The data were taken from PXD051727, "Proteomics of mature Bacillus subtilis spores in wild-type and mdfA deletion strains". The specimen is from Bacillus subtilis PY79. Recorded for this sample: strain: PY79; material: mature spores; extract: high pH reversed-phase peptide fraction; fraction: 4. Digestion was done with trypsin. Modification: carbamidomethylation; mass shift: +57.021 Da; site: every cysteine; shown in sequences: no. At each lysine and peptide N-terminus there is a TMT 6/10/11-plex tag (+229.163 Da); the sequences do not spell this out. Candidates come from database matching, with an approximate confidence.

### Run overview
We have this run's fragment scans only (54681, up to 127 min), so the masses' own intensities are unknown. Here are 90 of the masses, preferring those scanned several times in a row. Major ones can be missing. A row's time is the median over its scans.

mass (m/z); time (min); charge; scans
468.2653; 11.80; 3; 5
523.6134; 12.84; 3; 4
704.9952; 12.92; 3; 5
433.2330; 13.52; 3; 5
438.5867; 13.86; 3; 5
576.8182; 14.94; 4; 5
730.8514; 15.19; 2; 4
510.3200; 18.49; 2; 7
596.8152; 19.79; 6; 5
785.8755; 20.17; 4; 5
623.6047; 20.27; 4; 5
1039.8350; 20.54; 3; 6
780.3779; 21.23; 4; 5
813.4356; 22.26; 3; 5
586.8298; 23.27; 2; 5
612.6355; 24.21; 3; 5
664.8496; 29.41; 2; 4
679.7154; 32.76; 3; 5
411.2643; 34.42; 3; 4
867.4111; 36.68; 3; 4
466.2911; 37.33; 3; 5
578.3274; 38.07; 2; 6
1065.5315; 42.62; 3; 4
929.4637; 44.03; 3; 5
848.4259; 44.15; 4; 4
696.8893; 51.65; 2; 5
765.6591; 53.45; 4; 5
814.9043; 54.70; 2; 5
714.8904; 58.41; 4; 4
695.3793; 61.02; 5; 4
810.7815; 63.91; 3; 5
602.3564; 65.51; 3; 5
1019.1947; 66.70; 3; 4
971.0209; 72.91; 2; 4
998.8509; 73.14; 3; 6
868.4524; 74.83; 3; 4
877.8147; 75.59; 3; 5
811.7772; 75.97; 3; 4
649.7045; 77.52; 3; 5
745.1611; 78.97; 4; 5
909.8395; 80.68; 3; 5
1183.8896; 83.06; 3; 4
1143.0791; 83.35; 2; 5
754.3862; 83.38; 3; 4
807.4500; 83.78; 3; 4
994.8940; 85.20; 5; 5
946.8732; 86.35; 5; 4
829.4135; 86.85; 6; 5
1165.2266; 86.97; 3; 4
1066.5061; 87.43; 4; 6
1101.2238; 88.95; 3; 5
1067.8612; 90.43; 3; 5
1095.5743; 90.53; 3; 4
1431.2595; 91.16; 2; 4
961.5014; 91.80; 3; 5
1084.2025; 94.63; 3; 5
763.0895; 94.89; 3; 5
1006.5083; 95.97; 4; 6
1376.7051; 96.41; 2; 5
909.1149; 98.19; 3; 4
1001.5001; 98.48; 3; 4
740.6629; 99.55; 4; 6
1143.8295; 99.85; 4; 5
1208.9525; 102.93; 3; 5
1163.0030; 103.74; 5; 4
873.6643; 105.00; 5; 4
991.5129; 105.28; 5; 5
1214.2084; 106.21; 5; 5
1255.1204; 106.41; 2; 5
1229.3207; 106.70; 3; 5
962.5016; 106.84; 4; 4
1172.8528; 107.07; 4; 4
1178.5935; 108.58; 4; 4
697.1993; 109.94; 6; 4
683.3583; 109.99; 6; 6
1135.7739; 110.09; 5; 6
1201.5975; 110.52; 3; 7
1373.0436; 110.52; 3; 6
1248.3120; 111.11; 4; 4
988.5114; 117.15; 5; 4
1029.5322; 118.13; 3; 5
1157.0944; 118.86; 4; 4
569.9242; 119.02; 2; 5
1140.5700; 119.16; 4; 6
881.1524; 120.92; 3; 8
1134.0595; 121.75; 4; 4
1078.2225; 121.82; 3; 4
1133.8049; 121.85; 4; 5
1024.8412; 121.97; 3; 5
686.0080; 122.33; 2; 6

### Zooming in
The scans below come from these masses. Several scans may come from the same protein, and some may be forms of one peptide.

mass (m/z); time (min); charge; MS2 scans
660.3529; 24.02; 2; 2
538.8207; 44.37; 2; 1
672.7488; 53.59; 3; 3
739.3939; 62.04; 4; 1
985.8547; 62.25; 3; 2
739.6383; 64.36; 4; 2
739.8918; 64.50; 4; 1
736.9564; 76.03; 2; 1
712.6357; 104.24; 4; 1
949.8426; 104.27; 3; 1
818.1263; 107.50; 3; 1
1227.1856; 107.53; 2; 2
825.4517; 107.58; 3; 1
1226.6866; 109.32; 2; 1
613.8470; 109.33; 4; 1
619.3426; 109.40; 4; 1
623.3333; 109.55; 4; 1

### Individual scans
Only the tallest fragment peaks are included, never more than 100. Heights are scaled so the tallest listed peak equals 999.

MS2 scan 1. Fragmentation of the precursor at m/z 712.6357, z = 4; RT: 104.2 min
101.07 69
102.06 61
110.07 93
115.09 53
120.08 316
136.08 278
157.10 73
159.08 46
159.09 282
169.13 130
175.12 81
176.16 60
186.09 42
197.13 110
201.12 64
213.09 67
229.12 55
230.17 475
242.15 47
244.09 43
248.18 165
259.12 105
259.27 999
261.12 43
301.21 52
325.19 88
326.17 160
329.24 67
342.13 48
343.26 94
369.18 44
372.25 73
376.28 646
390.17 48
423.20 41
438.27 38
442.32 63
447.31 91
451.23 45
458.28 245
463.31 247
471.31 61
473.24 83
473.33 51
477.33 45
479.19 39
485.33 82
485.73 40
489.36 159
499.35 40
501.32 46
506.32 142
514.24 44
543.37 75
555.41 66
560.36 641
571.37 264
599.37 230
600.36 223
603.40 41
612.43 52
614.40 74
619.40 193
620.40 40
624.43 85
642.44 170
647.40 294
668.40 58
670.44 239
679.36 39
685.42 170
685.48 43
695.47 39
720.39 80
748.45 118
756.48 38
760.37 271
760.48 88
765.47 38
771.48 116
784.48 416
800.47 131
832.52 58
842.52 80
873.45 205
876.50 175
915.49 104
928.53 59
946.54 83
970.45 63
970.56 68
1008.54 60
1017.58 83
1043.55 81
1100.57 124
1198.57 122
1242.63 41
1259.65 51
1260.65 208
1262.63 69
Shortlist:
1. IDIVNWSSDPVEFVAN[Deamidated]ALSPSK, 0.90
From: Transcription termination/antitermination protein NusA (nusA, P32727)
Peaks accounted for:
  102.06 imm(E)
  120.08 imm(F)
  159.09 imm(W)
  230.17 tag ion
  326.17 PVE internal
  343.26 b1+
  376.28 y1+
  458.28 b2+
  463.31 y2+
  473.24 PVEF internal
  543.37 a3+
  560.36 y3+
  571.37 b3+
  642.44 a4+
  647.40 y4+
  670.44 b4+
  756.48 a5+
  760.48 y5+
  784.48 b5+
  928.53 y7-H2O+
  946.54 y7+
  970.56 b6+
  1017.58 y8+
  1242.63 b9-NH3+
  1259.65 b9+

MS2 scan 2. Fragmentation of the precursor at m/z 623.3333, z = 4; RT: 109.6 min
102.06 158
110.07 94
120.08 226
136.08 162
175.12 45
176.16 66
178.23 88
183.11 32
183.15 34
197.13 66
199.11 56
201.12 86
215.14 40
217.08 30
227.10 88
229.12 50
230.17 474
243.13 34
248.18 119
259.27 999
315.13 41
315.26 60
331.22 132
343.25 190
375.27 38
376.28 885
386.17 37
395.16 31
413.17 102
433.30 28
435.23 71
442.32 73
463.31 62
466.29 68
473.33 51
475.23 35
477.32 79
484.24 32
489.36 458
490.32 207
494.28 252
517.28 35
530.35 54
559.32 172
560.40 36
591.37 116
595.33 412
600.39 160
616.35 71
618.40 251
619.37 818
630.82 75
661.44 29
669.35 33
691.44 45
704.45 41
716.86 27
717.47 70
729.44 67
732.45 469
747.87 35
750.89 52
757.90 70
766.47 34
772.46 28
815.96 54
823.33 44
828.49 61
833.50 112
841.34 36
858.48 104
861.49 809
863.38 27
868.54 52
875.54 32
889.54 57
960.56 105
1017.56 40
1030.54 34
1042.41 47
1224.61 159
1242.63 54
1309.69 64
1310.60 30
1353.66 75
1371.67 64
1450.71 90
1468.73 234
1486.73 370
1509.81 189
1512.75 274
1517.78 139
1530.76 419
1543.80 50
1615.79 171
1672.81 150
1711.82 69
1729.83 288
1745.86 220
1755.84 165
Shortlist:
1. LFEIEVPEIYDGTVELK with a calcium ion in place of two protons (+37.947 Da); the site is not settled, 0.90
From: Transcription termination/antitermination protein NusA (nusA, P32727)
Peaks accounted for:
  102.06 imm(E)
  120.08 imm(F)
  136.08 imm(Y)
  183.11 TV-H2O internal
  197.13 VP internal
  201.12 TV internal
  215.14 EI-CO internal
  229.12 EV internal
  230.17 tag ion
  243.13 EI internal
  315.26 a1+
  343.25 b1+
  376.28 y1+
  489.36 y2+
  490.32 b2+
  591.37 a3+
  600.39 y3-H2O+
  618.40 y3+
  619.37 b3+
  704.45 a4+
  717.47 y4+
  732.45 b4+
  833.50 a5+
  861.49 b5+
  875.54 y6+
  960.56 b6+
  1224.61 b8+
  1512.75 y11-H2O+
  1530.76 y11+
  1615.79 b11+
  1672.81 b12+
  1755.84 b13-H2O+

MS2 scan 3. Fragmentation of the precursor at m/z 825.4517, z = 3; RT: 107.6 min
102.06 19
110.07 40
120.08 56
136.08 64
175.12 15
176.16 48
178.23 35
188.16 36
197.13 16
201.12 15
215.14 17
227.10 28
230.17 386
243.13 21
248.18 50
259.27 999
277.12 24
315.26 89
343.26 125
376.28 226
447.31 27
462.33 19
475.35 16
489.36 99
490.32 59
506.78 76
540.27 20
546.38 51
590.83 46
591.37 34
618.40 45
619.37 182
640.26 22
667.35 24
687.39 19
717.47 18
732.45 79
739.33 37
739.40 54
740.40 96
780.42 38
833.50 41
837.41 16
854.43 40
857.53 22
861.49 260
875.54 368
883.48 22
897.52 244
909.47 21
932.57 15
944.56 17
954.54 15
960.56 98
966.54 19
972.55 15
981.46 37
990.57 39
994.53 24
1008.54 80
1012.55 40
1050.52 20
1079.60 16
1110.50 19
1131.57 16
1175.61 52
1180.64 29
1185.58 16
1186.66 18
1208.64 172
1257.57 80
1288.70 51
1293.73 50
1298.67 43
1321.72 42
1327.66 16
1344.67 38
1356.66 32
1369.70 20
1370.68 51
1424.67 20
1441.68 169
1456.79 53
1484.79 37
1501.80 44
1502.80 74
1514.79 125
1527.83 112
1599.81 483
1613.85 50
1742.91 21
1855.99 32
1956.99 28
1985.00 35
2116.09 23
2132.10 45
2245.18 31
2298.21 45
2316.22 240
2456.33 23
Compared with scan 2, the neutral mass is about 15.97 Da lighter. The peaks in common include that scan's b4+, b5+, b6+, y1+, y2+, y3+, y4+ and y6+. Shifted by that mass: that scan's b11+ to 1599.81, y11+ to 1514.79.
Shortlist:
1. LFEIEVPEIYDGTVELK + a sodium ion in place of a proton (+21.982 Da) (site open), 0.90
From: Transcription termination/antitermination protein NusA (nusA, P32727)
Peaks accounted for:
  102.06 imm(E)
  120.08 imm(F)
  136.08 imm(Y)
  230.17 tag ion
  315.26 a1+
  343.26 b1+
  376.28 y1+
  462.33 a2+
  489.36 y2+
  490.32 b2+
  506.78 y7++
  591.37 a3+
  618.40 y3+
  619.37 b3+
  640.26 PEIYD[Cation:Na] internal
  717.47 y4+
  732.45 b4+
  833.50 a5+
  857.53 y6-H2O+
  861.49 b5+
  875.54 y6+
  932.57 a6+
  960.56 b6+
  994.53 y7-H2O+
  1012.55 y7+
  1175.61 y8+
  1186.66 b8+
  1288.70 y9+
  1514.79 y11+
  1599.81 b11+
  1613.85 y12+
  1742.91 y13+
  1855.99 y14+
  2132.10 y16+

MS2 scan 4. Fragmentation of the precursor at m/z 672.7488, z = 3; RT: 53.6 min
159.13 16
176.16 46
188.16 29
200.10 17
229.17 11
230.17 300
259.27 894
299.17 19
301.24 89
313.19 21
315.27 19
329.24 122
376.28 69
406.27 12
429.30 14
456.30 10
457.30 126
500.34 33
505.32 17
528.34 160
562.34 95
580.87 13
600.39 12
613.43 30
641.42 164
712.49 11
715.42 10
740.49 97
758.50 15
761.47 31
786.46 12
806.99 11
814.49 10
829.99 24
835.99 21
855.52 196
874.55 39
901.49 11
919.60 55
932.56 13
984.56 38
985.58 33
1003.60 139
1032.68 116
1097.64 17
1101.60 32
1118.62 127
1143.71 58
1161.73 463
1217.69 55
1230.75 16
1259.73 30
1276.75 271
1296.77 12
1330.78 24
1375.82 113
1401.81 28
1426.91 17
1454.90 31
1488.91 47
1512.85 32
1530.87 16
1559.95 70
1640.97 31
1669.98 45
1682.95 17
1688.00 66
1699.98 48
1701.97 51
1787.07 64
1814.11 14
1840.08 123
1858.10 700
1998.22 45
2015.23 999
Shortlist:
1. VQAIVN[Deamidated]ELKGEK, 0.99
From: Transcription termination/antitermination protein NusA (nusA, P32727)
Peaks accounted for:
  230.17 tag ion
  301.24 a1+
  313.19 QAI internal
  329.24 b1+
  376.28 y1+
  429.30 a2+
  457.30 b2+
  500.34 a3+
  505.32 y2+
  528.34 b3+
  562.34 y3+
  600.39 ELK internal
  613.43 a4+
  641.42 b4+
  712.49 a5+
  715.42 N[Deamidated]ELK internal
  740.49 b5+
  835.99 y11-NH3++
  855.52 b6+
  919.60 y4+
  984.56 b7+
  1032.68 y5+
  1097.64 b8+
  1143.71 y6-H2O+
  1161.73 y6+
  1259.73 y7-NH3+
  1276.75 y7+
  1375.82 y8+
  1426.91 a9+
  1454.90 b9+
  1488.91 y9+
  1559.95 y10+
  1640.97 b11+
  1669.98 y11-H2O+
  1688.00 y11+

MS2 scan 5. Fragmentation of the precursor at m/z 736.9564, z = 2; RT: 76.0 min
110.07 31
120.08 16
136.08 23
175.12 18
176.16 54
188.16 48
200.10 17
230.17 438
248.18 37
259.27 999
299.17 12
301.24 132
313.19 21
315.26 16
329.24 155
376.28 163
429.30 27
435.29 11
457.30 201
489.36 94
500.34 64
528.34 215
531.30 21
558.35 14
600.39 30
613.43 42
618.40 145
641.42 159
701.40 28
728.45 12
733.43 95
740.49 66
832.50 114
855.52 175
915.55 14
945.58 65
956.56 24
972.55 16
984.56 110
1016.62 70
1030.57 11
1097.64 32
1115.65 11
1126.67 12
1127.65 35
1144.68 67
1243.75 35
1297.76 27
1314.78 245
Against scan 4, the neutral mass is about 543.33 Da lighter. Shared peaks include scan 4's b2+, b3+, b4+, b5+, b6+, b7+, b8+ and y1+. Shifted by that mass: that scan's y5+ to 489.36 (y2+ here), y6+ to 618.40 (y3+ here), y7+ to 733.43 (y4+ here), y8+ to 832.50 (y5+ here), y9+ to 945.58 (y6+ here).
Shortlist:
1. VQAIVN[Deamidated]ELK, 0.99
From: Transcription termination/antitermination protein NusA (nusA, P32727)
Peaks accounted for:
  200.10 QA internal
  230.17 tag ion
  301.24 a1+
  313.19 QAI internal
  329.24 b1+
  376.28 y1+
  429.30 a2+
  457.30 b2+
  489.36 y2+
  500.34 a3+
  528.34 b3+
  600.39 y3-H2O+
  613.43 a4+
  618.40 y3+
  641.42 b4+
  728.45 precursor-NH3++
  733.43 y4+
  740.49 b5+
  832.50 y5+
  855.52 b6+
  945.58 y6+
  956.56 a7+
  984.56 b7+
  1016.62 y7+
  1097.64 b8+
  1126.67 y8-H2O+
  1127.65 y8-NH3+
  1144.68 y8+

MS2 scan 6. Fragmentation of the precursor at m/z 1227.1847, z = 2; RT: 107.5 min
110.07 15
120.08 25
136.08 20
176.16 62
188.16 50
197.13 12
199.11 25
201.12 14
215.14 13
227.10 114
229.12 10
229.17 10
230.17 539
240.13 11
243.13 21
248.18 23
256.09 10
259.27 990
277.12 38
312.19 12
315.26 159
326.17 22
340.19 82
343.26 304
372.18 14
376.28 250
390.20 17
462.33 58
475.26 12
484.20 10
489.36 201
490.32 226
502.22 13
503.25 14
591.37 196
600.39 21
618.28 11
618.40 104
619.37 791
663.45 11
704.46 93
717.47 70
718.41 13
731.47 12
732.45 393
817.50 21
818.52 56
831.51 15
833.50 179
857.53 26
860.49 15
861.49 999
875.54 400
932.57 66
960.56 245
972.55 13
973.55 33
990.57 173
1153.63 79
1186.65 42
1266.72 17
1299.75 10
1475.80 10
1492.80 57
Shortlist:
1. LFEIEVPEIYDGTVELK selected as M+1, 0.99
From: Transcription termination/antitermination protein NusA (nusA, P32727)
Peaks accounted for:
  120.08 imm(F)
  136.08 imm(Y)
  197.13 VP internal
  199.11 PE-CO internal
  201.12 TV internal
  215.14 EI-CO internal
  227.10 PE internal
  229.12 EV internal
  230.17 tag ion
  243.13 EI internal
  277.12 FE internal
  315.26 a1+
  326.17 EVP internal
  340.19 PEI internal
  343.26 b1+
  372.18 EIE internal
  376.28 y1+
  390.20 FEI internal
  462.33 a2+
  489.36 y2+
  490.32 b2+
  503.25 PEIY internal
  591.37 a3+
  600.39 y3-H2O+
  618.28 PEIYD internal
  618.40 y3+
  619.37 b3+
  704.46 a4+
  717.47 y4+
  732.45 b4+
  818.52 y5+
  833.50 a5+
  857.53 y6-H2O+
  861.49 b5+
  875.54 y6+
  932.57 a6+
  960.56 b6+
  972.55 y7-H2O+
  973.55 y7-NH3+
  990.57 y7+
  1153.63 y8+
  1186.65 b8+
  1266.72 y9+
  1492.80 y11+

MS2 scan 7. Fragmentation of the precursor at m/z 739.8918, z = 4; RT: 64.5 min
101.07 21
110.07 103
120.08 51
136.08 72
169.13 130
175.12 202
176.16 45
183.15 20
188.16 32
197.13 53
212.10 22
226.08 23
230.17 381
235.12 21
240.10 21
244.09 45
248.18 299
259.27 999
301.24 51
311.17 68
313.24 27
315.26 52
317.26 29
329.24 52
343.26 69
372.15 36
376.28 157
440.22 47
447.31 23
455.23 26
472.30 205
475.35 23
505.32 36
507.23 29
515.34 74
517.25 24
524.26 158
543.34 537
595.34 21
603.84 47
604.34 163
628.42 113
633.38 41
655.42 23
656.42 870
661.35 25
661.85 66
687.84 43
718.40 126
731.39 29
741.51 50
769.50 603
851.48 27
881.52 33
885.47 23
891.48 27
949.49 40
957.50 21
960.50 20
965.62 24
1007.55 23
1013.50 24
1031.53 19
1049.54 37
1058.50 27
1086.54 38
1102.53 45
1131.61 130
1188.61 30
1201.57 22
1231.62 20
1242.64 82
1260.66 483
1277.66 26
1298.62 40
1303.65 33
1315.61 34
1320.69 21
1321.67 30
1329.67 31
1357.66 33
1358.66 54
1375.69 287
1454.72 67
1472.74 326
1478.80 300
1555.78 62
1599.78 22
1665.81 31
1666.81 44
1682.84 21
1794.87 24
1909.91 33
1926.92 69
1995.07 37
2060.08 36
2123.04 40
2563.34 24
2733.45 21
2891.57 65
Shortlist:
1. IEALLPVNEQM[Oxidation]PN[Deamidated]ESYKPHDR selected as M+1, 0.85
From: Transcription termination/antitermination protein NusA (nusA, P32727)
Peaks accounted for:
  101.07 imm(Q)
  110.07 imm(H)
  136.08 imm(Y)
  169.13 PV-CO internal
  175.12 y1+
  197.13 PV internal
  226.08 NE-H2O internal
  230.17 tag ion
  235.12 PH internal
  244.09 NE internal
  311.17 PVN internal
  315.26 a1+
  343.26 b1+
  372.15 NEQ internal
  440.22 PVNE internal
  472.30 b2+
  507.23 y4-NH3+
  515.34 a3+
  524.26 y4+
  543.34 b3+
  628.42 a4+
  656.42 b4+
  741.51 a5+
  769.50 b5+
  881.52 y5+
  949.49 PN[Deamidated]ESYK internal
  965.62 b7+
  1131.61 y7+
  1260.66 y8+
  1358.66 y9-NH3+
  1375.69 y9+
  1454.72 y10-H2O+
  1472.74 y10+
  1555.78 y11-CH4SO+
  1926.92 y14-CH4SO+
  2123.04 y16-CH4SO+

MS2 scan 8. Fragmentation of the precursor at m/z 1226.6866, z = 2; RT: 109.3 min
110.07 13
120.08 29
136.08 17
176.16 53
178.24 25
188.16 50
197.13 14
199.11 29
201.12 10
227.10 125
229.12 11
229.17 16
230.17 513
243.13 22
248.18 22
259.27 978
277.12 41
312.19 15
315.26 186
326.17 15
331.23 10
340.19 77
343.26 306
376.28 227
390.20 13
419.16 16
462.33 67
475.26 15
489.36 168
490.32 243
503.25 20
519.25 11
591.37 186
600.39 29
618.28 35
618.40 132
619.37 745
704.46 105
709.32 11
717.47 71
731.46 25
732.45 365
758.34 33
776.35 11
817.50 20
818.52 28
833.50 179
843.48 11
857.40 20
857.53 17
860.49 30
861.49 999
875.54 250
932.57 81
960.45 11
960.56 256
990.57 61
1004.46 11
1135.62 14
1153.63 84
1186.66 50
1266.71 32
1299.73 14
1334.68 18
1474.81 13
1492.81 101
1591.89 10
Relative to scan 3, this peptide measures about 21.97 Da lighter. The peaks in common include that scan's b5+, b6+, b8+, y1+, y2+, y3+, y4+ and y6+. Moved by the same mass: scan 3's y7+ to 990.57, y8+ to 1153.63, y9+ to 1266.71, y11+ to 1492.81, y12+ to 1591.89.
Shortlist:
1. LFEIEVPEIYDGTVELK, 0.99
From: Transcription termination/antitermination protein NusA (nusA, P32727)
Peaks accounted for:
  120.08 imm(F)
  136.08 imm(Y)
  197.13 VP internal
  199.11 PE-CO internal
  201.12 TV internal
  227.10 PE internal
  229.12 EV internal
  230.17 tag ion
  243.13 EI internal
  277.12 FE internal
  315.26 a1+
  326.17 EVP internal
  340.19 PEI internal
  343.26 b1+
  376.28 y1+
  390.20 FEI internal
  462.33 a2+
  489.36 y2+
  490.32 b2+
  503.25 PEIY internal
  519.25 FEIE internal
  591.37 a3+
  600.39 y3-H2O+
  618.28 PEIYD internal
  618.40 y3+
  619.37 b3+
  704.46 a4+
  717.47 y4+
  732.45 b4+
  818.52 y5+
  833.50 a5+
  843.48 b5-H2O+
  857.53 y6-H2O+
  861.49 b5+
  875.54 y6+
  932.57 a6+
  960.56 b6+
  990.57 y7+
  1135.62 y8-H2O+
  1153.63 y8+
  1186.66 b8+
  1266.71 y9+
  1299.73 b9+
  1474.81 y11-H2O+
  1492.81 y11+
  1591.89 y12+

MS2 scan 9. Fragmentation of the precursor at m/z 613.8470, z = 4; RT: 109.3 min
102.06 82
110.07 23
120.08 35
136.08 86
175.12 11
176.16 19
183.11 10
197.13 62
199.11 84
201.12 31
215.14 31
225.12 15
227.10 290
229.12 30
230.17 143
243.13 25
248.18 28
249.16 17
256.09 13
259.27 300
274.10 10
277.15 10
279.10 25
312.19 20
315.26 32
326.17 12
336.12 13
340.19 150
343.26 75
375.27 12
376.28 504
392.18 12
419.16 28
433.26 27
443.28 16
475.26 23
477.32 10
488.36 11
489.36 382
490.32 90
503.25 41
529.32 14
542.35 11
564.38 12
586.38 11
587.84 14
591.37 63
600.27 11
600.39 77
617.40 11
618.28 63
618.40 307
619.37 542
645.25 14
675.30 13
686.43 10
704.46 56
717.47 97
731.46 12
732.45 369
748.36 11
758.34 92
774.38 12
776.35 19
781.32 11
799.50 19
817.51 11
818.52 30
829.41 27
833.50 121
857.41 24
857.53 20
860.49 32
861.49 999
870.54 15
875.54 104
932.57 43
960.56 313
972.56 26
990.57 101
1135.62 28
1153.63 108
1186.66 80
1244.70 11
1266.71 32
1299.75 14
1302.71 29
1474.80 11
Same neutral mass as scan 8, at another charge and at about the same time. Recurring here: that scan's y2+, y3+, y4+, y5+, y6+, y7+, y8+ and y9+.
Shortlist:
1. LFEIEVPEIYDGTVELK, 0.99
From: Transcription termination/antitermination protein NusA (nusA, P32727)
Peaks accounted for:
  102.06 imm(E)
  120.08 imm(F)
  136.08 imm(Y)
  183.11 TV-H2O internal
  197.13 VP internal
  199.11 PE-CO internal
  201.12 TV internal
  215.14 EI-CO internal
  225.12 EI-H2O internal
  227.10 PE internal
  229.12 EV internal
  230.17 tag ion
  243.13 EI internal
  249.16 IY-CO internal
  256.09 DGT-H2O internal
  274.10 DGT internal
  277.15 IY internal
  279.10 YD internal
  315.26 a1+
  326.17 EVP internal
  336.12 YDG internal
  340.19 PEI internal
  343.26 b1+
  376.28 y1+
  392.18 IYD internal
  489.36 y2+
  490.32 b2+
  503.25 PEIY internal
  591.37 a3+
  600.39 y3-H2O+
  618.28 PEIYD internal
  618.40 y3+
  619.37 b3+
  675.30 PEIYDG internal
  704.46 a4+
  717.47 y4+
  732.45 b4+
  818.52 y5+
  833.50 a5+
  857.53 y6-H2O+
  861.49 b5+
  875.54 y6+
  932.57 a6+
  960.56 b6+
  972.56 y7-H2O+
  990.57 y7+
  1135.62 y8-H2O+
  1153.63 y8+
  1186.66 b8+
  1266.71 y9+
  1299.75 b9+
  1474.80 y11-H2O+

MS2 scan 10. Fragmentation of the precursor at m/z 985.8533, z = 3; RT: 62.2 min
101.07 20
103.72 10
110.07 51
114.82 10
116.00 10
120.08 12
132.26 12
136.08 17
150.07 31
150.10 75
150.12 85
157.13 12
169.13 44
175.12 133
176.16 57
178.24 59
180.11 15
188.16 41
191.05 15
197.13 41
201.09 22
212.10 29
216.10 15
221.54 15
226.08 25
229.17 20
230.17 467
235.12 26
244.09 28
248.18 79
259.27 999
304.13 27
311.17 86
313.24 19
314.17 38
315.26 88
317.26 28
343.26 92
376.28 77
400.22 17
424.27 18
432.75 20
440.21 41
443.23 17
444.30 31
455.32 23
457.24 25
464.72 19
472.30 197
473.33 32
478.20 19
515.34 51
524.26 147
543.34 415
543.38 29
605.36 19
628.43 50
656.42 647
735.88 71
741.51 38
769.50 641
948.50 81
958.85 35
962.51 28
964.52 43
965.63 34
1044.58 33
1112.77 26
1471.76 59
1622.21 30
Shortlist:
1. IEALLPVNEQM[Oxidation]PNESYKPHDR selected as M+1, 0.95
From: Transcription termination/antitermination protein NusA (nusA, P32727)
Peaks accounted for:
  101.07 imm(Q)
  110.07 imm(H)
  136.08 imm(Y)
  169.13 PV-CO internal
  175.12 y1+
  197.13 PV internal
  201.09 EA internal
  212.10 PN internal
  216.10 NE-CO internal
  226.08 NE-H2O internal
  230.17 tag ion
  235.12 PH internal
  244.09 NE internal
  311.17 PVN internal
  314.17 EAL internal
  315.26 a1+
  343.26 b1+
  432.75 y5-NH3++
  440.21 PVNE internal
  444.30 a2+
  455.32 KP internal
  472.30 b2+
  515.34 a3+
  524.26 y4+
  543.34 b3+
  628.43 a4+
  656.42 b4+
  741.51 a5+
  769.50 b5+
  948.50 PNESYK internal
  965.63 b7+
  1044.58 y6+
  1471.76 y10+

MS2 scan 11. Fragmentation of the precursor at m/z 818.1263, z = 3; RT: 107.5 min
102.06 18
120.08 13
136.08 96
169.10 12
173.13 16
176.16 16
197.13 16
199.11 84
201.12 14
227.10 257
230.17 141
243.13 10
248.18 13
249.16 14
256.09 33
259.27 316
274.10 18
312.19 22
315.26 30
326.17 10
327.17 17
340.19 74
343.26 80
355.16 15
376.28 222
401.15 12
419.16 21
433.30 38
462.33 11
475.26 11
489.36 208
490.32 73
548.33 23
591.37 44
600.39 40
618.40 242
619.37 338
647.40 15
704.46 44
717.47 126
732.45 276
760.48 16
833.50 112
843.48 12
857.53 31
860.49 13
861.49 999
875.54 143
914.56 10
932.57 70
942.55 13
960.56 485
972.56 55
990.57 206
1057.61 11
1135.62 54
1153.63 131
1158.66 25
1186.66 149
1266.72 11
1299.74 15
Same neutral mass as scan 8, at another charge, but 2 min earlier. The peaks in common include that scan's y1+, y2+, y3+, y4+, y6+, y7+, y8+ and y9+.
Shortlist:
1. LFEIEVPEIYDGTVELK, 0.99
From: Transcription termination/antitermination protein NusA (nusA, P32727)
Peaks accounted for:
  102.06 imm(E)
  120.08 imm(F)
  136.08 imm(Y)
  173.13 TV-CO internal
  197.13 VP internal
  199.11 PE-CO internal
  201.12 TV internal
  227.10 PE internal
  230.17 tag ion
  243.13 EI internal
  256.09 DGT-H2O internal
  274.10 DGT internal
  315.26 a1+
  326.17 EVP internal
  340.19 PEI internal
  343.26 b1+
  376.28 y1+
  462.33 a2+
  489.36 y2+
  490.32 b2+
  591.37 a3+
  600.39 y3-H2O+
  618.40 y3+
  619.37 b3+
  704.46 a4+
  717.47 y4+
  732.45 b4+
  833.50 a5+
  843.48 b5-H2O+
  857.53 y6-H2O+
  861.49 b5+
  875.54 y6+
  932.57 a6+
  942.55 b6-H2O+
  960.56 b6+
  972.56 y7-H2O+
  990.57 y7+
  1057.61 b7+
  1135.62 y8-H2O+
  1153.63 y8+
  1158.66 a8+
  1186.66 b8+
  1266.72 y9+
  1299.74 b9+

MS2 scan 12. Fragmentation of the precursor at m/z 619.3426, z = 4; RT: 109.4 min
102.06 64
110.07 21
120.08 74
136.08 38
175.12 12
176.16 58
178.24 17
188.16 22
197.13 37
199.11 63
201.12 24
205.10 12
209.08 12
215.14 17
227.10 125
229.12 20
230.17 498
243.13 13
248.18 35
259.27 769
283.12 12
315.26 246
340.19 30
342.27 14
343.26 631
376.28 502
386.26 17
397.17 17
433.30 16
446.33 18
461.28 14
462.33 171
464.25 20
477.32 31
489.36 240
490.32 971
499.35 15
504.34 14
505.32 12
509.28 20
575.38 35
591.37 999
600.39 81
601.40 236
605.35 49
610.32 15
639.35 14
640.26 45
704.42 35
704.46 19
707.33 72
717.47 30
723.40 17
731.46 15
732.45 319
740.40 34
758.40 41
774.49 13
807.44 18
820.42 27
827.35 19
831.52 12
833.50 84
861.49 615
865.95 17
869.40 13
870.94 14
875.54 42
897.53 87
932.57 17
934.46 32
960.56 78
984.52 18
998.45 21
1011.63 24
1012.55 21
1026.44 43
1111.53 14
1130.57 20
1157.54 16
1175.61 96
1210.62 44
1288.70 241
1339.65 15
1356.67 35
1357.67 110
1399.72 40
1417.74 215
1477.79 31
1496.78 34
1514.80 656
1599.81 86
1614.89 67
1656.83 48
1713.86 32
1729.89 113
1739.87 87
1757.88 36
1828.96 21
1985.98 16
Same neutral mass as scan 3, in a different charge state, but 2 min later. Shared peaks include scan 3's y1+, y2+, y4+, y6+, y7+, y8+, y9+ and y11+.
Shortlist:
1. LFEIEVPEIYDGTVELK with a sodium ion in place of a proton (+21.982 Da); the site is not settled, 0.90
From: Transcription termination/antitermination protein NusA (nusA, P32727)
Peaks accounted for:
  102.06 imm(E)
  120.08 imm(F)
  136.08 imm(Y)
  197.13 VP internal
  199.11 PE-CO internal
  201.12 TV internal
  215.14 EI-CO internal
  227.10 PE internal
  229.12 EV internal
  230.17 tag ion
  243.13 EI internal
  315.26 a1+
  340.19 PEI internal
  343.26 b1+
  376.28 y1+
  462.33 a2+
  489.36 y2+
  490.32 b2+
  591.37 a3+
  600.39 y3-H2O+
  640.26 PEIYD[Cation:Na] internal
  704.46 a4+
  717.47 y4+
  732.45 b4+
  807.44 y12++
  833.50 a5+
  861.49 b5+
  875.54 y6+
  932.57 a6+
  960.56 b6+
  1012.55 y7+
  1175.61 y8+
  1288.70 y9+
  1417.74 y10+
  1496.78 y11-H2O+
  1514.80 y11+
  1599.81 b11+
  1656.83 b12+
  1729.89 a13+
  1739.87 b13-H2O+
  1757.88 b13+
  1985.98 b15+

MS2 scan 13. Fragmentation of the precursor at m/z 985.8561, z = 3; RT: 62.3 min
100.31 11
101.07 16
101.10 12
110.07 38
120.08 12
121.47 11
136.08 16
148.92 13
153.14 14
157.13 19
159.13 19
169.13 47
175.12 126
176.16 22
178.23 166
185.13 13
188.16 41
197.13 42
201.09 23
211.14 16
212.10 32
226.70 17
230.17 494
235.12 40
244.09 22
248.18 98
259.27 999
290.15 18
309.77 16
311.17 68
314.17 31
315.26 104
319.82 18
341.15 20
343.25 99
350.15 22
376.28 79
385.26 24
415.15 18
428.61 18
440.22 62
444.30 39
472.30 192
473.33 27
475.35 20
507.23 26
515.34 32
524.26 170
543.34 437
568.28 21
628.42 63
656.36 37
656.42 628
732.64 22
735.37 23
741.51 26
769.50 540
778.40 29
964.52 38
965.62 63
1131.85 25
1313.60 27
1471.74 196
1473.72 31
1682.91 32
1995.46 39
Shortlist:
1. IEALLPVNEQM[Oxidation]PNESYKPHDR selected as M+1, 0.98
From: Transcription termination/antitermination protein NusA (nusA, P32727)
Peaks accounted for:
  101.07 imm(Q)
  110.07 imm(H)
  136.08 imm(Y)
  157.13 AL-CO internal
  169.13 PV-CO internal
  175.12 y1+
  185.13 AL internal
  197.13 PV internal
  201.09 EA internal
  211.14 LP internal
  212.10 PN internal
  230.17 tag ion
  235.12 PH internal
  244.09 NE internal
  290.15 y2+
  311.17 PVN internal
  314.17 EAL internal
  315.26 a1+
  341.15 PNE internal
  343.25 b1+
  350.15 PHD internal
  440.22 PVNE internal
  444.30 a2+
  472.30 b2+
  507.23 y4-NH3+
  515.34 a3+
  524.26 y4+
  543.34 b3+
  628.42 a4+
  656.42 b4+
  741.51 a5+
  769.50 b5+
  965.62 b7+
  1471.74 y10+

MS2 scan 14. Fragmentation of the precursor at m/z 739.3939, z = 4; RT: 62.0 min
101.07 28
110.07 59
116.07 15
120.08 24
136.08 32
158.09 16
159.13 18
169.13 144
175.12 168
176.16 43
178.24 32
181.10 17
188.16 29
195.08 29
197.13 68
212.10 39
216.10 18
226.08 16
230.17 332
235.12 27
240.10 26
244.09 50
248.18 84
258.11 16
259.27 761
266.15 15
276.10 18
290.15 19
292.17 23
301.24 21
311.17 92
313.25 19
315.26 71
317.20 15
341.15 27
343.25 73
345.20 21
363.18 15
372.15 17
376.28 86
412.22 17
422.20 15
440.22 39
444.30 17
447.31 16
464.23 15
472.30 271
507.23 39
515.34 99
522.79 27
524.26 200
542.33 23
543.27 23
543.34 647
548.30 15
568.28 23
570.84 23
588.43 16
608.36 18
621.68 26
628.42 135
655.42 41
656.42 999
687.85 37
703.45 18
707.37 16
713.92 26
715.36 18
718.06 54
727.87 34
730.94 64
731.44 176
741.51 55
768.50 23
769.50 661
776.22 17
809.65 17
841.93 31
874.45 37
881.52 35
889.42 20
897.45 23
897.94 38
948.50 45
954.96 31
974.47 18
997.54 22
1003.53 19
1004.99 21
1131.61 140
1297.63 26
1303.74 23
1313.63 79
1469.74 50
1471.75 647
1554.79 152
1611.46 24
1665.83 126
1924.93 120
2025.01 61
Shortlist:
1. IEALLPVNEQM[Oxidation]PNESYKPHDR, 0.99
From: Transcription termination/antitermination protein NusA (nusA, P32727)
Peaks accounted for:
  101.07 imm(Q)
  110.07 imm(H)
  136.08 imm(Y)
  158.09 y1-NH3+
  169.13 PV-CO internal
  175.12 y1+
  197.13 PV internal
  212.10 PN internal
  216.10 NE-CO internal
  226.08 NE-H2O internal
  230.17 tag ion
  235.12 PH internal
  240.10 EQ-H2O internal
  244.09 NE internal
  258.11 EQ internal
  276.10 QM[Oxidation] internal
  290.15 y2+
  311.17 PVN internal
  315.26 a1+
  341.15 PNE internal
  343.25 b1+
  372.15 NEQ internal
  440.22 PVNE internal
  444.30 a2+
  472.30 b2+
  507.23 y4-NH3+
  515.34 a3+
  522.79 y6++
  524.26 y4+
  543.34 b3+
  568.28 PVNEQ internal
  608.36 SYK internal
  628.42 a4+
  656.42 b4+
  687.85 y9++
  727.87 y10-NH3++
  741.51 a5+
  769.50 b5+
  881.52 y5+
  948.50 PNESYK internal
  1131.61 y7+
  1471.75 y10+
  1554.79 y11-CH4SO+
  2025.01 y15-CH4SO+

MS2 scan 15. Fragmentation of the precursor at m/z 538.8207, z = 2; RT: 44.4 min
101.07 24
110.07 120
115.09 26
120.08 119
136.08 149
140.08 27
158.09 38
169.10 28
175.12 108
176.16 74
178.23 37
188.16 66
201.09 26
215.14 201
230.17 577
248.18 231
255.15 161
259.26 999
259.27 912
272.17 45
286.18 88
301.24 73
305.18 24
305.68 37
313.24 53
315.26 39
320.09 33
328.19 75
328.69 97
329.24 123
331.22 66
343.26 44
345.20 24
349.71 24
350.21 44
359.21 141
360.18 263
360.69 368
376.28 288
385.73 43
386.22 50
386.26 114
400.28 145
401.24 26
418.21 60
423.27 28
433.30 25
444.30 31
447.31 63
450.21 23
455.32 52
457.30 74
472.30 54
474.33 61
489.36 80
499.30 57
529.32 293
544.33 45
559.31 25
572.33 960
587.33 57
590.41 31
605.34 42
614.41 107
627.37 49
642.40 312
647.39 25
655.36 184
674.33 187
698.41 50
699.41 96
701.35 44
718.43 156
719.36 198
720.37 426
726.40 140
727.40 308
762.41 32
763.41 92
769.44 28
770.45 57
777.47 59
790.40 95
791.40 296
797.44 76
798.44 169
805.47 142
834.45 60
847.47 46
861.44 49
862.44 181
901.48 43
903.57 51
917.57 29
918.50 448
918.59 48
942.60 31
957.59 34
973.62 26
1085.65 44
Shortlist:
1. ELGIYPR, 0.90
From: Transcription termination/antitermination protein NusA (nusA, P32727)
Peaks accounted for:
  136.08 imm(Y)
  158.09 y1-NH3+
  175.12 y1+
  230.17 tag ion
  255.15 y2-NH3+
  272.17 y2+
  331.22 a1+
  359.21 b1+
  418.21 y3-NH3+
  444.30 a2+
  472.30 b2+
  529.32 b3+
  605.34 y5+
  614.41 a4+
  642.40 b4+
  718.43 y6+
  777.47 a5+
  805.47 b5+

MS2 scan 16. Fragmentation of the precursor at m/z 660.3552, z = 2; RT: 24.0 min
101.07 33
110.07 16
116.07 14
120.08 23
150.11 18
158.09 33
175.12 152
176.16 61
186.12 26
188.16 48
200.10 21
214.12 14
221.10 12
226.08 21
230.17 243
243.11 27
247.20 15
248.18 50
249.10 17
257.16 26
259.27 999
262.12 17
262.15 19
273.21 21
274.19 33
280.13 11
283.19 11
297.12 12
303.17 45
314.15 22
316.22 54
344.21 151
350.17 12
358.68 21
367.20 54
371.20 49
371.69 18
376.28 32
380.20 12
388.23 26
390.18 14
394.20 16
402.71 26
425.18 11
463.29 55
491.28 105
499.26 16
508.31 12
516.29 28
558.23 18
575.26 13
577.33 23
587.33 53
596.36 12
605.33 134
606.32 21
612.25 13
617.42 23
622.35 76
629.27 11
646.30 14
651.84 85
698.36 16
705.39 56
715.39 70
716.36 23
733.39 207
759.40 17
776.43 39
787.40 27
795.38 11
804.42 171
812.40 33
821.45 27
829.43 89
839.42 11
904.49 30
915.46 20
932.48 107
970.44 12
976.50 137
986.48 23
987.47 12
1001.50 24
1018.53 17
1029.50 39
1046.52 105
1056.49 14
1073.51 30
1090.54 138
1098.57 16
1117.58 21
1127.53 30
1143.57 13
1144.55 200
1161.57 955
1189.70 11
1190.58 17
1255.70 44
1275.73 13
Shortlist:
1. NFNQAQNVR, 0.99
From: Transcription termination/antitermination protein NusA (nusA, P32727)
Peaks accounted for:
  101.07 imm(Q)
  120.08 imm(F)
  158.09 y1-NH3+
  175.12 y1+
  230.17 tag ion
  257.16 y2-NH3+
  274.19 y2+
  314.15 NQA internal
  316.22 a1+
  344.21 b1+
  371.20 y3-NH3+
  388.23 y3+
  390.18 FNQ internal
  463.29 a2+
  491.28 b2+
  499.26 y4-NH3+
  516.29 y4+
  577.33 a3+
  587.33 y5+
  605.33 b3+
  651.84 precursor-NH3++
  698.36 y6-NH3+
  705.39 a4+
  715.39 y6+
  716.36 b4-NH3+
  733.39 b4+
  776.43 a5+
  787.40 b5-NH3+
  804.42 b5+
  812.40 y7-NH3+
  829.43 y7+
  904.49 a6+
  915.46 b6-NH3+
  932.48 b6+
  976.50 y8+
  1018.53 a7+
  1029.50 b7-NH3+
  1046.52 b7+

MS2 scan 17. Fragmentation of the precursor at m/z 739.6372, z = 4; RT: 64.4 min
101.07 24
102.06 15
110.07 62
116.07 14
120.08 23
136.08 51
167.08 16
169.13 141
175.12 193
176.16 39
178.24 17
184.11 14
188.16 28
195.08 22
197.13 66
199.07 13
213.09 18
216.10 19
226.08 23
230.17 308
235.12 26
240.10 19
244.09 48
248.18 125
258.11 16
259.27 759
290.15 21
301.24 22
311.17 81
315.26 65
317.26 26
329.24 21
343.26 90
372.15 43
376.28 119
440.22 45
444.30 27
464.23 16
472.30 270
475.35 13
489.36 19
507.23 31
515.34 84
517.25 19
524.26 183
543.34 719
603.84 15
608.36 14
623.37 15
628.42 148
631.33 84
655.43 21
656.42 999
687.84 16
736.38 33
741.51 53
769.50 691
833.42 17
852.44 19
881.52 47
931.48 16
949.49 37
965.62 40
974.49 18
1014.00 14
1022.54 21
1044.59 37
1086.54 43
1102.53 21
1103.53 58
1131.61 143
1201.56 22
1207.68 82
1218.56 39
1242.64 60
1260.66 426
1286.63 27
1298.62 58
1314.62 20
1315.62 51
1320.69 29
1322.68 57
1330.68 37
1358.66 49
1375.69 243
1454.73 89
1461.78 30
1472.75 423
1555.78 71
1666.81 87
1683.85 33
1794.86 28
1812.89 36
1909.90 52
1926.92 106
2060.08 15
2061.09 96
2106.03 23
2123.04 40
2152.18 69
Compared with scan 14, the neutral mass is about 0.97 Da heavier. Recurring here: scan 14's b3+, b4+, b5+, y1+, y2+, y4+, y5+ and y7+. Shifted by that mass: that scan's y10+ to 1472.75.
Shortlist:
1. IEALLPVNEQM[Oxidation]PN[Deamidated]ESYKPHDR, 0.95
From: Transcription termination/antitermination protein NusA (nusA, P32727)
Peaks accounted for:
  101.07 imm(Q)
  102.06 imm(E)
  110.07 imm(H)
  136.08 imm(Y)
  169.13 PV-CO internal
  175.12 y1+
  197.13 PV internal
  213.09 PN[Deamidated] internal
  216.10 NE-CO internal
  226.08 NE-H2O internal
  230.17 tag ion
  235.12 PH internal
  240.10 EQ-H2O internal
  244.09 NE internal
  258.11 EQ internal
  290.15 y2+
  311.17 PVN internal
  315.26 a1+
  343.26 b1+
  372.15 NEQ internal
  440.22 PVNE internal
  444.30 a2+
  472.30 b2+
  507.23 y4-NH3+
  515.34 a3+
  524.26 y4+
  543.34 b3+
  608.36 SYK internal
  628.42 a4+
  656.42 b4+
  741.51 a5+
  769.50 b5+
  881.52 y5+
  949.49 PN[Deamidated]ESYK internal
  965.62 b7+
  1044.59 y6+
  1131.61 y7+
  1260.66 y8+
  1358.66 y9-NH3+
  1375.69 y9+
  1454.73 y10-H2O+
  1472.75 y10+
  1555.78 y11-CH4SO+
  1812.89 y13-CH4SO+
  1926.92 y14-CH4SO+
  2123.04 y16-CH4SO+

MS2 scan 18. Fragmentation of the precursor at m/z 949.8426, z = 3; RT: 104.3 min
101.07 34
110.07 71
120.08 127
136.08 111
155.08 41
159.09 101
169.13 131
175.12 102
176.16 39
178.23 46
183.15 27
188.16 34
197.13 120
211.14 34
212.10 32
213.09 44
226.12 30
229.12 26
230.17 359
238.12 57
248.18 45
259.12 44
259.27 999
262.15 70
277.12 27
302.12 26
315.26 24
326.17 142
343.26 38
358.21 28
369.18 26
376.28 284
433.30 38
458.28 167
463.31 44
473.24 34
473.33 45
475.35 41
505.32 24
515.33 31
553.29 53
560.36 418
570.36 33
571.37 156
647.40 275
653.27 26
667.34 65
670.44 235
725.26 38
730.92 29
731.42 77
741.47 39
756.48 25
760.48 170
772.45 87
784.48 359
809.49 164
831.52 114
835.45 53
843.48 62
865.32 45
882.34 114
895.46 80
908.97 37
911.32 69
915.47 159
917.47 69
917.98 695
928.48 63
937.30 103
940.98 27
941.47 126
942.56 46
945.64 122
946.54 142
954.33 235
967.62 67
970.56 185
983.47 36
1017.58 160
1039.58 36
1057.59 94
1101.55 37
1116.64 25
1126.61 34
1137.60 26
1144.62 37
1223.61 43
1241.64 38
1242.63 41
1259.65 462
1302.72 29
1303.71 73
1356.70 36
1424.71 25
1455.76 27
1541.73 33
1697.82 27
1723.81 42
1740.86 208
Same neutral mass as scan 1, in a different charge state and at about the same time. Shared peaks include scan 1's b9+, y1+, y2+, y3+, y4+, y5+, y7+ and y8+.
Shortlist:
1. IDIVNWSSDPVEFVAN[Deamidated]ALSPSK, 0.99
From: Transcription termination/antitermination protein NusA (nusA, P32727)
Peaks accounted for:
  120.08 imm(F)
  159.09 imm(W)
  230.17 tag ion
  315.26 a1+
  326.17 PVE internal
  343.26 b1+
  376.28 y1+
  458.28 b2+
  463.31 y2+
  473.24 PVEF internal
  560.36 y3+
  571.37 b3+
  647.40 y4+
  670.44 b4+
  756.48 a5+
  760.48 y5+
  784.48 b5+
  831.52 y6+
  942.56 a6+
  946.54 y7+
  970.56 b6+
  1017.58 y8+
  1039.58 b7-H2O+
  1057.59 b7+
  1116.64 y9+
  1126.61 b8-H2O+
  1144.62 b8+
  1241.64 b9-H2O+
  1242.63 b9-NH3+
  1259.65 b9+
  1356.70 b10+
  1455.76 b11+

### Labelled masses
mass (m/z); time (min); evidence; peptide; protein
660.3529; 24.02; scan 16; NFNQAQNVR; nusA
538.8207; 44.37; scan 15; ELGIYPR; nusA
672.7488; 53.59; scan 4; VQAIVN[Deamidated]ELKGEK; nusA
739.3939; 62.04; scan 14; IEALLPVNEQM[Oxidation]PNESYKPHDR; nusA
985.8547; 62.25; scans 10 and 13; IEALLPVNEQM[Oxidation]PNESYKPHDR selected as M+1; nusA
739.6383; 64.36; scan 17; IEALLPVNEQM[Oxidation]PN[Deamidated]ESYKPHDR; nusA
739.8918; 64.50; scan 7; IEALLPVNEQM[Oxidation]PN[Deamidated]ESYKPHDR selected as M+1; nusA
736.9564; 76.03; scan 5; VQAIVN[Deamidated]ELK; nusA
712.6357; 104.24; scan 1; IDIVNWSSDPVEFVAN[Deamidated]ALSPSK; nusA
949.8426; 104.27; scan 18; IDIVNWSSDPVEFVAN[Deamidated]ALSPSK; nusA
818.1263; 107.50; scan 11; LFEIEVPEIYDGTVELK; nusA
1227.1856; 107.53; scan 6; LFEIEVPEIYDGTVELK selected as M+1; nusA
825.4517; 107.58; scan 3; LFEIEVPEIYDGTVELK with a sodium ion in place of a proton (+21.982 Da); the site is not settled; nusA
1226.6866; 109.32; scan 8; LFEIEVPEIYDGTVELK; nusA
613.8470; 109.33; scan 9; LFEIEVPEIYDGTVELK; nusA
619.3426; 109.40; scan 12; LFEIEVPEIYDGTVELK with a sodium ion in place of a proton (+21.982 Da); the site is not settled; nusA
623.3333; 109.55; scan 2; LFEIEVPEIYDGTVELK with a calcium ion in place of two protons (+37.947 Da) (unlocalised); nusA

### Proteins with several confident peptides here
- Scans 1, 2, 3, 4, 5, 6, 7, 8, 9, 10, 11, 12, 13, 14, 15, 16, 17 and 18: 7 peptides of Transcription termination/antitermination protein NusA (nusA, P32727). These scans cover residues 38-46, 157-177, 207-223, 258-291 and 345-351 of its 371 residues.